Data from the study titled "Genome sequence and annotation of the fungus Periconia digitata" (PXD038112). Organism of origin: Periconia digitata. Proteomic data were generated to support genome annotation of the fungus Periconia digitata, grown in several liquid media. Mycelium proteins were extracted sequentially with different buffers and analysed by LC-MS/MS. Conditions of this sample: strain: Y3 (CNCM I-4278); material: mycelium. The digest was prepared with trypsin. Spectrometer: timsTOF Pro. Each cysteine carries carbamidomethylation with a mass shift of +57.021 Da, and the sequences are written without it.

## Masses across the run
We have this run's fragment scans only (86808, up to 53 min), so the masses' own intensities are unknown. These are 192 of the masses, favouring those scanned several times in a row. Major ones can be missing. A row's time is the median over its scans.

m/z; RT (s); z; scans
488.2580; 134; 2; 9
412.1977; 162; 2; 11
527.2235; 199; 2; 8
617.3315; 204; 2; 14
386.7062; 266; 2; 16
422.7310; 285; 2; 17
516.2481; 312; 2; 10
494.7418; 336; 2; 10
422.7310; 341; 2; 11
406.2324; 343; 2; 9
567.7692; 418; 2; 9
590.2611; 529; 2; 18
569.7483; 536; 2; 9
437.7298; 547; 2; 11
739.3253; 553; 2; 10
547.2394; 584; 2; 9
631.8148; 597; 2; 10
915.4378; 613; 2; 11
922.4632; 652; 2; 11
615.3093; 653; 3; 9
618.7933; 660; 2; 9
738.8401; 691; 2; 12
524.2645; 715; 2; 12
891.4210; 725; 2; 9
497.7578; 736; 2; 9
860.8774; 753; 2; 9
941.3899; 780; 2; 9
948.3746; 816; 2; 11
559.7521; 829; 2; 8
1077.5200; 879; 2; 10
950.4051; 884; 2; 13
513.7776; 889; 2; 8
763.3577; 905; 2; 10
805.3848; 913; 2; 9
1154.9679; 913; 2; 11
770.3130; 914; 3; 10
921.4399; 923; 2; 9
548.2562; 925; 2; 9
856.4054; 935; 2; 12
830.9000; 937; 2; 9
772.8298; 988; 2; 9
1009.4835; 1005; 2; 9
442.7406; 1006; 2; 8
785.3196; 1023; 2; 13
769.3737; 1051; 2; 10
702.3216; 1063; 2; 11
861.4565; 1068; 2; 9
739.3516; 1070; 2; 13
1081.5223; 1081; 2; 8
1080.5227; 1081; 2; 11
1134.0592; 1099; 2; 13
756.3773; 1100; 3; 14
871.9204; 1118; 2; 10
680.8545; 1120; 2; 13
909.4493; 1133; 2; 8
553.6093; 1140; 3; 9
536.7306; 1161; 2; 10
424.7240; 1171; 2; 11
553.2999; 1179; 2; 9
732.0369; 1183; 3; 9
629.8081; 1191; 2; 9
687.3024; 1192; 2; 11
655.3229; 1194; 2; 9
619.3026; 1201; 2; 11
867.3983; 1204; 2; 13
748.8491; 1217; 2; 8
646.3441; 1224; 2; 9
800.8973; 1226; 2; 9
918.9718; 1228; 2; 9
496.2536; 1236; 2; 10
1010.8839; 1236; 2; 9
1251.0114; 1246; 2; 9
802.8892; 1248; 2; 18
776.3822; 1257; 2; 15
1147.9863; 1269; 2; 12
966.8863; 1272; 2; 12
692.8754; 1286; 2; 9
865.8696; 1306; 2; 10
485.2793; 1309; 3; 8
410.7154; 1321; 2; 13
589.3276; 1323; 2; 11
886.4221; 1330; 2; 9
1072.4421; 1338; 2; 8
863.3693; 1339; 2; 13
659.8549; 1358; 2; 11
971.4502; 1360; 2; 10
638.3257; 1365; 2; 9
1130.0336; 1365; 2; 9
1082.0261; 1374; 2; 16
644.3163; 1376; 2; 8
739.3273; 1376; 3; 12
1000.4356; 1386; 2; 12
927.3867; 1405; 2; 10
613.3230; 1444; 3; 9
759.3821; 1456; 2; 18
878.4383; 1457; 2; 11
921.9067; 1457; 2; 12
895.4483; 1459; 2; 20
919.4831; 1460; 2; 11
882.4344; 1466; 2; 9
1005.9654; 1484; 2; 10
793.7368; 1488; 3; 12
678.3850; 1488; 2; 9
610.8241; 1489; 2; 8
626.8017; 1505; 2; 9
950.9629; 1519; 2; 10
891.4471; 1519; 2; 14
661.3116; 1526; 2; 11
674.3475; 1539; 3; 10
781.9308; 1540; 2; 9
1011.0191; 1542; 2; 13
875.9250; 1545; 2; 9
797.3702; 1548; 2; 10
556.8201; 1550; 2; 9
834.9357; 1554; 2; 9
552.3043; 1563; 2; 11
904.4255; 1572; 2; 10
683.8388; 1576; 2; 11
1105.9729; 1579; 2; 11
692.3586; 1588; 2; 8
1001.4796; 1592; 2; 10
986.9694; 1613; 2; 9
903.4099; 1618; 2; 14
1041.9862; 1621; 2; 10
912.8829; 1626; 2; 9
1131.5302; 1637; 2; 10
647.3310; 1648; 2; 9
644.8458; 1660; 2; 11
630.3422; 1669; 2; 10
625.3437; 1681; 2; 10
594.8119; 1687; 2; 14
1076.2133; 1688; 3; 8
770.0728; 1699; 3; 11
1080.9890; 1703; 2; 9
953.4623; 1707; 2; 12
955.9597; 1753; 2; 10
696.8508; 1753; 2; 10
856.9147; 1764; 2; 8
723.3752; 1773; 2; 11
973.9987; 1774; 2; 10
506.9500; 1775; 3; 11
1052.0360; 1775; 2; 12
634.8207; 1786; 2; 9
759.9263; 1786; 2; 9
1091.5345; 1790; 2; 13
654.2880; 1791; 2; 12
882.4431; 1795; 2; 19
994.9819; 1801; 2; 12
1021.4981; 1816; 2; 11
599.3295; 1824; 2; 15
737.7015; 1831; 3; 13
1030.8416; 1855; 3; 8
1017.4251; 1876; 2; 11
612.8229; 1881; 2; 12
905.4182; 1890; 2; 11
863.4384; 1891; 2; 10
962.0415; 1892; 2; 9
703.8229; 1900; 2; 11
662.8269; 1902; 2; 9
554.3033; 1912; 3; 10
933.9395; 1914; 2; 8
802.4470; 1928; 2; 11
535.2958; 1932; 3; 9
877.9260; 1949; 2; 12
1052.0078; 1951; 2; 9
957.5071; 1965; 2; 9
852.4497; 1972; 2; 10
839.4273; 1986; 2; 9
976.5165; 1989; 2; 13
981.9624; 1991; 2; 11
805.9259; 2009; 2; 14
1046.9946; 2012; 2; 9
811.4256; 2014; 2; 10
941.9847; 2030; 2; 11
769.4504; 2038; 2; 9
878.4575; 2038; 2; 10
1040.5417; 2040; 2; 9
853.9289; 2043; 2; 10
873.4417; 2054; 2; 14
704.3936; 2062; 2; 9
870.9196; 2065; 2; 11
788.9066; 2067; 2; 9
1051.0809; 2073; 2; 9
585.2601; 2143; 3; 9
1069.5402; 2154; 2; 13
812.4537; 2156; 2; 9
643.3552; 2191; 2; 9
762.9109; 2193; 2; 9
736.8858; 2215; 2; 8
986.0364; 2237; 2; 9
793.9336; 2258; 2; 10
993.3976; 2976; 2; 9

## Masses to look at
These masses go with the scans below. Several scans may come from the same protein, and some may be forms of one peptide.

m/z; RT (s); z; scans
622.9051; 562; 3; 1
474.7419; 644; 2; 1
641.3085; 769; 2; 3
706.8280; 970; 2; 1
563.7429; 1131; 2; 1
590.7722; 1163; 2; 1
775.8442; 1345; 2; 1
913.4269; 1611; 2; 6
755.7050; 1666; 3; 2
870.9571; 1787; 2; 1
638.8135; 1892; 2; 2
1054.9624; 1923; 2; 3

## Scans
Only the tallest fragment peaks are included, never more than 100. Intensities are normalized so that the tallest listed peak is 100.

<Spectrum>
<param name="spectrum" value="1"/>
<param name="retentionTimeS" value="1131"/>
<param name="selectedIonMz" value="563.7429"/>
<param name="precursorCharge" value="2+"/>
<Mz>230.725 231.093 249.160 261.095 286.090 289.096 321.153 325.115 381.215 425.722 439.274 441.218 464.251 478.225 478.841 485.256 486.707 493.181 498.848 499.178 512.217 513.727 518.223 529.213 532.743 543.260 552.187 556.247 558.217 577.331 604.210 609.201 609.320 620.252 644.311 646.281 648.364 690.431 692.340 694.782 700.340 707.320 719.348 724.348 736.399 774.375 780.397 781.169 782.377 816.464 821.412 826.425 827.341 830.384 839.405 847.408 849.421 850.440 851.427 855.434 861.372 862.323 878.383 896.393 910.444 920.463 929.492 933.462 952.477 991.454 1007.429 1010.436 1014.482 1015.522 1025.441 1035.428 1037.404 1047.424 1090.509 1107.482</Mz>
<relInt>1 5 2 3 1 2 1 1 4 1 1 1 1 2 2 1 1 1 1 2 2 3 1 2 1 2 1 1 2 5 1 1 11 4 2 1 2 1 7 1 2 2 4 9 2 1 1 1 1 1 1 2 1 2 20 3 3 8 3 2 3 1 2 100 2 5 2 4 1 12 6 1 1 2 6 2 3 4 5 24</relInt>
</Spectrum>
Leading candidate: TEGDDLDSFK
Confidence in the match: 99%
Protein: Zinc finger PHD-type domain-containing protein (PDIGIT_LOCUS14099, A0A9W4UQ58)
Peak annotations:
  381.215 y3
  609.320 y5
  724.348 y6
  896.393 y8
  1025.441 y9
  231.093 b2
  478.225 y4-18
  707.320 y6-17
  878.383 y8-18
  1007.429 y9-18

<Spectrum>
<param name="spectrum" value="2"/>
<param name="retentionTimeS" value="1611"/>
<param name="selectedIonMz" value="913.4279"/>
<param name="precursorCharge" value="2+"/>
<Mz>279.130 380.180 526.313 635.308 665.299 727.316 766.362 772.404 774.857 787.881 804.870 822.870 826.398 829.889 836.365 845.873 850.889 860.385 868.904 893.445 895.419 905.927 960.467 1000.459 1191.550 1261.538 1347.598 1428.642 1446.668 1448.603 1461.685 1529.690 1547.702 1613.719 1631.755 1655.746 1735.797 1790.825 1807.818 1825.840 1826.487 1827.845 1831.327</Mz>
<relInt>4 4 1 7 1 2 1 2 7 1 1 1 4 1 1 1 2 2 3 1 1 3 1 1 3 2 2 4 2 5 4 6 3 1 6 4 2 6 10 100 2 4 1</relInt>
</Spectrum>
Leading candidate: GIGHCTTVSPSSYVTPY
Confidence in the match: 85%
Other candidates: something else (confidence 15%)
Protein: Peptidase M24 domain-containing protein (PDIGIT_LOCUS8047, A0A9W4XVT3)
Peak annotations:
  279.130 y2
  380.180 y3
  1000.459 y9
  1461.685 y13
  1655.746 y15
  727.316 b7
  826.398 b8
  1347.598 b13
  1446.668 b14
  1547.702 b15
  895.419 b9-18
  665.299 b13-18^2
  1428.642 b14-18
  1529.690 b15-18
  1825.840 precursor

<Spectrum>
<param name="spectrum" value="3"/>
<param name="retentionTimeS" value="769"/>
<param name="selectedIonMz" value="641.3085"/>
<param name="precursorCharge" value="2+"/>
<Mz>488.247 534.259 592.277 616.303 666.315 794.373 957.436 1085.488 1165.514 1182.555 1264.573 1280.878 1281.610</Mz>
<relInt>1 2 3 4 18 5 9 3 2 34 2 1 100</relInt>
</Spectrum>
Leading candidate: VPQYQPSSGYR
Confidence in the match: 99%
Protein: Carboxypeptidase (PDIGIT_LOCUS6610, A0A9W4UCM6)
Peak annotations:
  666.315 y6
  794.373 y7
  957.436 y8
  1085.488 y9
  1182.555 y10
  488.247 b4
  616.303 b5
  1165.514 y10-17
  1281.610 precursor

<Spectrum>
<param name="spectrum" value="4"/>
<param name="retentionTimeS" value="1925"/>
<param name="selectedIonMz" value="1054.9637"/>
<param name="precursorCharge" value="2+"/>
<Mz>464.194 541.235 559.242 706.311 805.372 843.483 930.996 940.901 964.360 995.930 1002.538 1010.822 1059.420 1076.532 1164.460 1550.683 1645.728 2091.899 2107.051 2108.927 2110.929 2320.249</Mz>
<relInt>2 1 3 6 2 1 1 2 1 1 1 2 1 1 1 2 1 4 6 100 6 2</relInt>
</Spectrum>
Leading candidate: EVSGWCTEGANIVEICER
Confidence in the match: 90%
Protein: Peptidase M24 domain-containing protein (PDIGIT_LOCUS8047, A0A9W4XVT3)
Peak annotations:
  464.194 y3
  706.311 y5
  805.372 y6
  1550.683 y13
  940.901 y16^2
  559.242 b5
  1645.728 b15
  541.235 b5-18
  1059.420 b10-18

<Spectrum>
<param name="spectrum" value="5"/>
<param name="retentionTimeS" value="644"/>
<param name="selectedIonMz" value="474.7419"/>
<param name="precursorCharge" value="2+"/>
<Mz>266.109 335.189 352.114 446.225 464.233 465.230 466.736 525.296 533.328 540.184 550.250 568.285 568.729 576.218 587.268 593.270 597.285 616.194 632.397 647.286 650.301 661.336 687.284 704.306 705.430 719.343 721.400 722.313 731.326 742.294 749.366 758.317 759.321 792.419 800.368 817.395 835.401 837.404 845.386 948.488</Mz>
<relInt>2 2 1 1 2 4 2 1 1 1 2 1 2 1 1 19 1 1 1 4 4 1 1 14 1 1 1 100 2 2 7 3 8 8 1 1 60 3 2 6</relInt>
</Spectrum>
Leading candidate: LLEEETSK
Confidence in the match: 99%
Protein: Peptidase M24 domain-containing protein (PDIGIT_LOCUS8047, A0A9W4XVT3)
Peak annotations:
  335.189 y3
  464.233 y4
  593.270 y5
  722.313 y6
  835.401 y7
  446.225 y4-18
  704.306 y6-18
  817.395 y7-18

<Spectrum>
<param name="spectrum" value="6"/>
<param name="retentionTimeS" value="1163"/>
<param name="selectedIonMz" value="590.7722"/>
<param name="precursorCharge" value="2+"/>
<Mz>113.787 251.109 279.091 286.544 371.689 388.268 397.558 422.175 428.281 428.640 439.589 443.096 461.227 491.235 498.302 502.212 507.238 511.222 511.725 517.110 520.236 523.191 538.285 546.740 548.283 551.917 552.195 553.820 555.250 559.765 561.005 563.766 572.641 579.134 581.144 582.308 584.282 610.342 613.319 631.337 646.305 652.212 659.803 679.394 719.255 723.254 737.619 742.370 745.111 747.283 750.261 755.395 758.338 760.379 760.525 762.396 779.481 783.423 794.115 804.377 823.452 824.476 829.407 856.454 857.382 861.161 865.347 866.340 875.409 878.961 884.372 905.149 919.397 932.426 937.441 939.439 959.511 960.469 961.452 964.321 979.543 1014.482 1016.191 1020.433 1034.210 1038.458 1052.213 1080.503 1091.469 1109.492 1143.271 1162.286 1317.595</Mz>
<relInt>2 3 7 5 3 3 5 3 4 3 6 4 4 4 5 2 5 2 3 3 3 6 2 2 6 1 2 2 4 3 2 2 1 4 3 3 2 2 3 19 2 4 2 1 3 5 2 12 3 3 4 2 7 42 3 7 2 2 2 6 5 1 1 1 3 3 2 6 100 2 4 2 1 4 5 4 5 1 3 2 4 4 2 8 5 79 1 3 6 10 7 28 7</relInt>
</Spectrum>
Leading candidate: AAYDEDEVLR
Confidence in the match: 99%
Protein: Zinc finger PHD-type domain-containing protein (PDIGIT_LOCUS14099, A0A9W4UQ58)
Peak annotations:
  631.337 y5
  760.379 y6
  875.409 y7
  1038.458 y8
  1109.492 y9
  555.250 y9^2
  498.302 y4-18
  613.319 y5-18
  742.370 y6-18
  371.689 y6-18^2
  857.382 y7-18
  1020.433 y8-18
  511.222 y8-17^2
  1091.469 y9-18
  546.740 y9-17^2

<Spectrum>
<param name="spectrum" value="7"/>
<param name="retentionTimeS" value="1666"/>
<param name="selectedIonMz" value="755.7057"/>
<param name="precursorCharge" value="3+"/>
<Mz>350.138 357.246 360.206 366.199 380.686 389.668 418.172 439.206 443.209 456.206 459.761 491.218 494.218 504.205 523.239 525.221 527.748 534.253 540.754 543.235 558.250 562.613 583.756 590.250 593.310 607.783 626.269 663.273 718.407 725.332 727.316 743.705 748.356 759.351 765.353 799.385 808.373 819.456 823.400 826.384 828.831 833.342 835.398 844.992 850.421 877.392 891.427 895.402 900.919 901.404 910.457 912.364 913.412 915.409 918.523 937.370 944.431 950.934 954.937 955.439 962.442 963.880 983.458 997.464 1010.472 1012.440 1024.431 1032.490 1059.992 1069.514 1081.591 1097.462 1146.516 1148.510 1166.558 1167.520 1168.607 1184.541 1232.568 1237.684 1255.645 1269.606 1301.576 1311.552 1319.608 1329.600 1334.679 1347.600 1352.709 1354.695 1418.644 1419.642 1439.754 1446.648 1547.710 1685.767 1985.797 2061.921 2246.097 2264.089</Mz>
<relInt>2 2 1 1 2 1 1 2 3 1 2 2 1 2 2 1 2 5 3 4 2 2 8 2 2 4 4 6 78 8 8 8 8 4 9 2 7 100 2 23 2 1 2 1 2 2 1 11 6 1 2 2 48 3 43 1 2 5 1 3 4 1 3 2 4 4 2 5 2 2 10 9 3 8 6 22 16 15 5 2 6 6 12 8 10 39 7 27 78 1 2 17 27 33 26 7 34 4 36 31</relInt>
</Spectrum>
Relative to scan 2, the neutral mass is about 439.25 Da heavier. Recurring here: scan 2's b7, b8, b13, b14 and b15.
Leading candidate: GIGHCTTVSPSSYVTPYTPLK
Confidence in the match: 99%
Protein: Peptidase M24 domain-containing protein (PDIGIT_LOCUS8047, A0A9W4XVT3)
Peak annotations:
  357.246 y3
  718.407 y6
  819.456 y7
  918.523 y8
  459.761 y8^2
  1081.591 y9
  1168.607 y10
  1255.645 y11
  1352.709 y12
  1439.754 y13
  525.221 b5
  626.269 b6
  727.316 b7
  826.384 b8
  913.412 b9
  1010.472 b10
  1184.541 b12
  1347.600 b13
  1446.648 b14
  1547.710 b15
  954.937 b18^2
  1059.992 b20^2
  1334.679 y12-18
  808.373 b8-18
  895.402 b9-18
  583.756 b12-18^2
  1329.600 b13-18
  765.353 b15-18^2
  534.253 internal-PSSYV
  955.439 b18^2 13C

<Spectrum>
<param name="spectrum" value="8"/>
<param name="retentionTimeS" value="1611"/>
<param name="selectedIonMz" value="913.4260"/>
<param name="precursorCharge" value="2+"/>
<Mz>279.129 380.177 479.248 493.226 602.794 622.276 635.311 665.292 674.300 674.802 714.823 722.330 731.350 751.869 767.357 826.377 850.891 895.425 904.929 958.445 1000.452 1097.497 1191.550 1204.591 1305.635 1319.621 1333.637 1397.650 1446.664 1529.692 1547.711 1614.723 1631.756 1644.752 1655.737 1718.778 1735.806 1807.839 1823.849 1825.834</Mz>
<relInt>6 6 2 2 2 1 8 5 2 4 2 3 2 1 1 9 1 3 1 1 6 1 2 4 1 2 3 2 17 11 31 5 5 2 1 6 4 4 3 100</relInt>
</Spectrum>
The same precursor as scan 2 and at about the same time. The peaks in common include that scan's b14, b15, y2, y3, y9 and y15.
Leading candidate: GIGHCTTVSPSSYVTPY
Confidence in the match: 90%
Protein: Peptidase M24 domain-containing protein (PDIGIT_LOCUS8047, A0A9W4XVT3)
Peak annotations:
  279.129 y2
  380.177 y3
  479.248 y4
  1000.452 y9
  1655.737 y15
  826.377 b8
  1097.497 b11
  674.300 b13^2
  1446.664 b14
  1547.711 b15
  1644.752 b16
  895.425 y8-18
  665.292 b13-18^2
  714.823 b14-18^2
  1529.692 b15-18
  1825.834 precursor

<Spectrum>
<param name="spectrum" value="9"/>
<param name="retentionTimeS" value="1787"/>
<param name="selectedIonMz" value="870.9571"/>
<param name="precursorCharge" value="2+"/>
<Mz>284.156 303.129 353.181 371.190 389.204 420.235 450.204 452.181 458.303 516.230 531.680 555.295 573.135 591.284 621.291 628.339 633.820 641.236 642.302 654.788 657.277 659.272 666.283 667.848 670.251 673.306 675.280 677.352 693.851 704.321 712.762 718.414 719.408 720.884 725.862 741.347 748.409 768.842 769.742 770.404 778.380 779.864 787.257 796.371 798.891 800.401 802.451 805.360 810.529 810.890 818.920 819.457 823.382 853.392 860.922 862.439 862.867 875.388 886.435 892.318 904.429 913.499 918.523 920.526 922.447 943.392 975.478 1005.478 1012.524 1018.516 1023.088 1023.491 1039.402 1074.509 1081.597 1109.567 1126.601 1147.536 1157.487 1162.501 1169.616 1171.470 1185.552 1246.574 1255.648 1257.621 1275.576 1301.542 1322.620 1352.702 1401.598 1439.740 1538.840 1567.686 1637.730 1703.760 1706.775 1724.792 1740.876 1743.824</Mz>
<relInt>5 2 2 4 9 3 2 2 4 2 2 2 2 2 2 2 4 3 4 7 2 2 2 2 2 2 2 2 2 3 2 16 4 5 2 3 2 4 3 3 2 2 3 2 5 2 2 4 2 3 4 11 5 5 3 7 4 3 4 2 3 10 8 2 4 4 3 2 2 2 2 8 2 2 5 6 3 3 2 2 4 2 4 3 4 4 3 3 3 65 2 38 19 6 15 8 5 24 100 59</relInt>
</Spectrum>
Against scan 7, this peptide measures about 524.20 Da lighter. Recurring here: scan 7's y6, y7, y8, y9, y11, y12 and y13. Moved by the same mass: scan 7's b14 to 922.447 (b9 here), b15 to 1023.491 (b10 here).
Leading candidate: TTVSPSSYVTPYTPLK
Confidence in the match: 99%
Protein: Peptidase M24 domain-containing protein (PDIGIT_LOCUS8047, A0A9W4XVT3)
Peak annotations:
  458.303 y4
  718.414 y6
  819.457 y7
  918.523 y8
  1081.597 y9
  1255.648 y11
  628.339 y11^2
  1352.702 y12
  1439.740 y13
  1538.840 y14
  389.204 b4
  823.382 b8
  922.447 b9
  1023.491 b10
  667.848 y12-18^2
  284.156 b3-18
  371.190 b4-18
  642.302 b7-18
  805.360 b8-18
  904.429 b9-18
  1005.478 b10-18
  862.439 precursor-17^2

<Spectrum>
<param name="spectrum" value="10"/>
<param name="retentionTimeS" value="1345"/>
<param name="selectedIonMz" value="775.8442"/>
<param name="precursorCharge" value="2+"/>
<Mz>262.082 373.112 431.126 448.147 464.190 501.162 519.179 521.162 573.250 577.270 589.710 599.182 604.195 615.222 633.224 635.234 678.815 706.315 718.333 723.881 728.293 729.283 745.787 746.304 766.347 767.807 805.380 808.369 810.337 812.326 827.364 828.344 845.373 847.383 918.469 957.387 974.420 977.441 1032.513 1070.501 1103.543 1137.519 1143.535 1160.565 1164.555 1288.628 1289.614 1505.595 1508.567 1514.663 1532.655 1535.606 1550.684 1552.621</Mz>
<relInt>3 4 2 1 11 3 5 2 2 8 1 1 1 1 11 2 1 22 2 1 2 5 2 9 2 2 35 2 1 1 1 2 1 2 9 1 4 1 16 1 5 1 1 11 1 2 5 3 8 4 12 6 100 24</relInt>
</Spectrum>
Against scan 4, this peptide measures about 558.24 Da lighter. Shared peaks include that scan's y3, y5 and y6.
Leading candidate: CTEGANIVEICER
Confidence in the match: 99%
Protein: Peptidase M24 domain-containing protein (PDIGIT_LOCUS8047, A0A9W4XVT3)
Peak annotations:
  464.190 y3
  577.270 y4
  706.315 y5
  805.380 y6
  918.469 y7
  1032.513 y8
  1103.543 y9
  1160.565 y10
  1289.614 y11
  262.082 b2
  448.147 b4
  519.179 b5
  633.224 b6
  746.304 b7
  845.373 b8
  974.420 b9
  1143.535 y10-17
  373.112 b3-18
  615.222 b6-18
  728.293 b7-18
  729.283 b7-17
  827.364 b8-18
  828.344 b8-17
  957.387 b9-17
  1550.684 precursor

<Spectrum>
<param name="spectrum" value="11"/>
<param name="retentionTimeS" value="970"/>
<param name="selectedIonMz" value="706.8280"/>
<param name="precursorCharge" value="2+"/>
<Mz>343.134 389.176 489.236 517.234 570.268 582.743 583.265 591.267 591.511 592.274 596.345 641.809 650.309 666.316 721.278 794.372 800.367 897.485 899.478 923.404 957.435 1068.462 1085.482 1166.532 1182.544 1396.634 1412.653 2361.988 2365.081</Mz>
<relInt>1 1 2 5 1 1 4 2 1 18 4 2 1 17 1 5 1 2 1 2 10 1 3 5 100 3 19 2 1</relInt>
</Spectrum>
Against scan 3, this peptide measures about 131.04 Da heavier. Shared peaks include scan 3's y6, y7, y8, y9 and y10.
Leading candidate: MVPQYQPSSGYR
Confidence in the match: 90%
Protein: Carboxypeptidase (PDIGIT_LOCUS6610, A0A9W4UCM6)
Peak annotations:
  666.316 y6
  794.372 y7
  957.435 y8
  1085.482 y9
  1182.544 y10
  389.176 y7-17^2
  1068.462 y9-17
  583.265 y10-17^2
  1412.653 precursor
  517.234 internal-PQYQ

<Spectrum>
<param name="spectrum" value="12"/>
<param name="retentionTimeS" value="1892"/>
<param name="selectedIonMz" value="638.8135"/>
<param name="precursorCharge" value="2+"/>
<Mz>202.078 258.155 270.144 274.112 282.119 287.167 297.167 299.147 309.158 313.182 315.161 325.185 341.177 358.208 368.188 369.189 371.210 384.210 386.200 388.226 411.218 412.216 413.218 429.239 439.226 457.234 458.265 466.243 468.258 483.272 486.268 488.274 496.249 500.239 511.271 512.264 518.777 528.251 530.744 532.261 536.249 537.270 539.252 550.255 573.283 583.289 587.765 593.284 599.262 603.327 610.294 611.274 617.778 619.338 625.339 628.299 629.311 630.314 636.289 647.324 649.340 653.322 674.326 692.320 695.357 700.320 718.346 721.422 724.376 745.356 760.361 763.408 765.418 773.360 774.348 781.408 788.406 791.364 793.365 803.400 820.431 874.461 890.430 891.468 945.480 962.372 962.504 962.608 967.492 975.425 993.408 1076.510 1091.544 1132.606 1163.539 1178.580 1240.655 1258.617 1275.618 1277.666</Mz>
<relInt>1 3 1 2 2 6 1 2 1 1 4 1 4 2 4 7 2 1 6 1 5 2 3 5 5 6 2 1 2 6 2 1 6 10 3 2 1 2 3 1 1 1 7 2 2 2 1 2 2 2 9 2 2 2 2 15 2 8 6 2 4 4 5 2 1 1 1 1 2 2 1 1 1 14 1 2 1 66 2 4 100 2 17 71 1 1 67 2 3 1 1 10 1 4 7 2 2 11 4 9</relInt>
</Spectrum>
Leading candidate: LSWVYQSLSGH
Confidence in the match: 99%
Protein: Carboxypeptidase (PDIGIT_LOCUS6610, A0A9W4UCM6)
Peak annotations:
  500.239 y5
  628.299 y6
  791.364 y7
  890.430 y8
  1076.510 y9
  1163.539 y10
  486.268 b4
  282.119 y3-18
  610.294 y6-18
  611.274 y6-17
  773.360 y7-18
  369.189 b3-18
  468.258 b4-18
  760.361 b6-17
  536.249 internal-SWVY

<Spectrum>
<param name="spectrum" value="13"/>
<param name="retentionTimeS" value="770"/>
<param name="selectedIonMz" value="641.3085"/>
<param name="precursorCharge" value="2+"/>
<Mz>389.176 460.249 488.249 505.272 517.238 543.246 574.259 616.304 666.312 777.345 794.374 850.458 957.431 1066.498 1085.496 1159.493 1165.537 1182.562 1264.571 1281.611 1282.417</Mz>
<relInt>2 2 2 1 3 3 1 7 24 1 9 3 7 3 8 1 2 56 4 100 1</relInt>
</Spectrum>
Same precursor as scan 3 and at about the same time. The peaks in common include scan 3's b4, b5, y6, y7, y8, y9 and y10.
Leading candidate: VPQYQPSSGYR
Confidence in the match: 99%
Protein: Carboxypeptidase (PDIGIT_LOCUS6610, A0A9W4UCM6)
Peak annotations:
  666.312 y6
  794.374 y7
  957.431 y8
  1085.496 y9
  543.246 y9^2
  1182.562 y10
  488.249 b4
  616.304 b5
  777.345 y7-17
  389.176 y7-17^2
  1165.537 y10-17
  460.249 a4
  1281.611 precursor
  517.238 internal-PQYQ

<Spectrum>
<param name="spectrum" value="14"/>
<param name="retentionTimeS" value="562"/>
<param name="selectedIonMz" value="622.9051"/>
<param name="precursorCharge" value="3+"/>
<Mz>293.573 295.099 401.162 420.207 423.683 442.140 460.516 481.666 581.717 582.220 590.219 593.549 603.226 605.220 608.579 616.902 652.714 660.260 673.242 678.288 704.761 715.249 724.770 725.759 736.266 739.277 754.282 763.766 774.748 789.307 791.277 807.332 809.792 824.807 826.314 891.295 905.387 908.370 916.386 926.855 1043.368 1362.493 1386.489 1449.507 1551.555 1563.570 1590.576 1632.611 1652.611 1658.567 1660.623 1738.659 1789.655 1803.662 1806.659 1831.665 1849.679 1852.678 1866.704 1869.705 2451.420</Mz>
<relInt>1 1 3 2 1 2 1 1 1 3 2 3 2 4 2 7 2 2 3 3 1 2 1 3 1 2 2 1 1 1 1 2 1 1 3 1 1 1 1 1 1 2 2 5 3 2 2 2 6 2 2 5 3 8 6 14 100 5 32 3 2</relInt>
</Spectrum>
Leading candidate: no reliable match

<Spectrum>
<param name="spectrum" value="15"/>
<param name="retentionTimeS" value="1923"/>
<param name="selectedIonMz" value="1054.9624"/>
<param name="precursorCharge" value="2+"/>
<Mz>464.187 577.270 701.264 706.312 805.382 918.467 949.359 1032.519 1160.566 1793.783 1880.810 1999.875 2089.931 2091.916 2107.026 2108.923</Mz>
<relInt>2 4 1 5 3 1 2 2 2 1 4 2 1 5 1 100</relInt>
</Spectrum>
Same precursor as scan 4 and at about the same time. The peaks in common include that scan's y3, y5 and y6.
Leading candidate: EVSGWCTEGANIVEICER
Confidence in the match: 99%
Protein: Peptidase M24 domain-containing protein (PDIGIT_LOCUS8047, A0A9W4XVT3)
Peak annotations:
  464.187 y3
  577.270 y4
  706.312 y5
  805.382 y6
  918.467 y7
  1032.519 y8
  1160.566 y10
  1793.783 y15
  1880.810 y16
  949.359 b8
  701.264 b6-18
  2108.923 precursor

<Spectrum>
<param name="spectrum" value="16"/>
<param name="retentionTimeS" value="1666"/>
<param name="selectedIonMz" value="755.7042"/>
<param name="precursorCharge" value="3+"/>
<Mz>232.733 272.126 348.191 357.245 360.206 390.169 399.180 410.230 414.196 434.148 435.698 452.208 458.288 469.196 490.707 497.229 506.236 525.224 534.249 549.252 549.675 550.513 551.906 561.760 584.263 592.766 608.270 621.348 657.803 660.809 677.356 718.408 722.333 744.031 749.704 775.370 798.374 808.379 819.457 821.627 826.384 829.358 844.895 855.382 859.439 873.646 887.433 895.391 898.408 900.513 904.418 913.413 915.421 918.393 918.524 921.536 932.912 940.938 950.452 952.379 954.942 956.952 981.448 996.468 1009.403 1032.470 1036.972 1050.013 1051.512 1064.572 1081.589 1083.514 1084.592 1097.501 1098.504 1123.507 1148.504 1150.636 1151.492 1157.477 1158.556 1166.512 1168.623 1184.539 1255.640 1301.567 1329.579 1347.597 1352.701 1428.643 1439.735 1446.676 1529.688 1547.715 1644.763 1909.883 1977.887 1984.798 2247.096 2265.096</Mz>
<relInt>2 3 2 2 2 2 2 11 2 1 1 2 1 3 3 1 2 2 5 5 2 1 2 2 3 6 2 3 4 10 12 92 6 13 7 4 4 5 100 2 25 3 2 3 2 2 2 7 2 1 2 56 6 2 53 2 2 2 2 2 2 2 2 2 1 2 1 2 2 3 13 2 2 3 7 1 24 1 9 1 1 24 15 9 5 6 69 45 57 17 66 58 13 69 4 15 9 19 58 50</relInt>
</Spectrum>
Same precursor as scan 7 and at about the same time. Shared peaks include scan 7's y6, y7, y8, y9, y10, y11, y12 and y13.
Leading candidate: GIGHCTTVSPSSYVTPYTPLK
Confidence in the match: 99%
Protein: Peptidase M24 domain-containing protein (PDIGIT_LOCUS8047, A0A9W4XVT3)
Peak annotations:
  357.245 y3
  718.408 y6
  819.457 y7
  410.230 y7^2
  918.524 y8
  1081.589 y9
  1168.623 y10
  1255.640 y11
  1352.701 y12
  1439.735 y13
  525.224 b5
  826.384 b8
  913.413 b9
  1097.501 b11
  549.252 b11^2
  1184.539 b12
  592.766 b12^2
  1347.597 b13
  1446.676 b14
  1547.715 b15
  1644.763 b16
  904.418 b17^2
  954.942 b18^2
  900.513 y8-18
  1064.572 y9-17
  608.270 b6-18
  808.379 b8-18
  1166.512 b12-18
  1329.579 b13-18
  1428.643 b14-18
  1529.688 b15-18
  497.229 a5
  749.704 precursor-18^3

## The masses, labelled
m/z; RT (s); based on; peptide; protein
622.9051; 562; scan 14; not assigned; -
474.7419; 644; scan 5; LLEEETSK; Peptidase M24 domain-containing protein (A0A9W4XVT3)
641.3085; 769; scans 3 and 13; VPQYQPSSGYR; Carboxypeptidase (A0A9W4UCM6)
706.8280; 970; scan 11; MVPQYQPSSGYR; Carboxypeptidase (A0A9W4UCM6)
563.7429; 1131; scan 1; TEGDDLDSFK; Zinc finger PHD-type domain-containing protein (A0A9W4UQ58)
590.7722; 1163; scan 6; AAYDEDEVLR; Zinc finger PHD-type domain-containing protein (A0A9W4UQ58)
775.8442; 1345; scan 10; CTEGANIVEICER; Peptidase M24 domain-containing protein (A0A9W4XVT3)
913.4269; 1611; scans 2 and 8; GIGHCTTVSPSSYVTPY; Peptidase M24 domain-containing protein (A0A9W4XVT3)
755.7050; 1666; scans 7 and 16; GIGHCTTVSPSSYVTPYTPLK; Peptidase M24 domain-containing protein (A0A9W4XVT3)
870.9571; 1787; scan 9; TTVSPSSYVTPYTPLK; Peptidase M24 domain-containing protein (A0A9W4XVT3)
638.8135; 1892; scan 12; LSWVYQSLSGH; Carboxypeptidase (A0A9W4UCM6)
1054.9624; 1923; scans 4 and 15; EVSGWCTEGANIVEICER; Peptidase M24 domain-containing protein (A0A9W4XVT3)

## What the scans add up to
- Scans 1 and 6: 2 peptides of Zinc finger PHD-type domain-containing protein (PDIGIT_LOCUS14099, A0A9W4UQ58). These scans cover residues 229-238 and 510-519 of its 547 residues.
- Scans 2, 4, 5, 7, 8, 9, 10, 15 and 16: 6 peptides of Peptidase M24 domain-containing protein (PDIGIT_LOCUS8047, A0A9W4XVT3). These scans cover residues 105-122, 126-133 and 143-163 of its 486 residues.
- Scans 3, 11, 12 and 13: 3 peptides of Carboxypeptidase (PDIGIT_LOCUS6610, A0A9W4UCM6). These scans cover residues 480-502 of its 549 residues.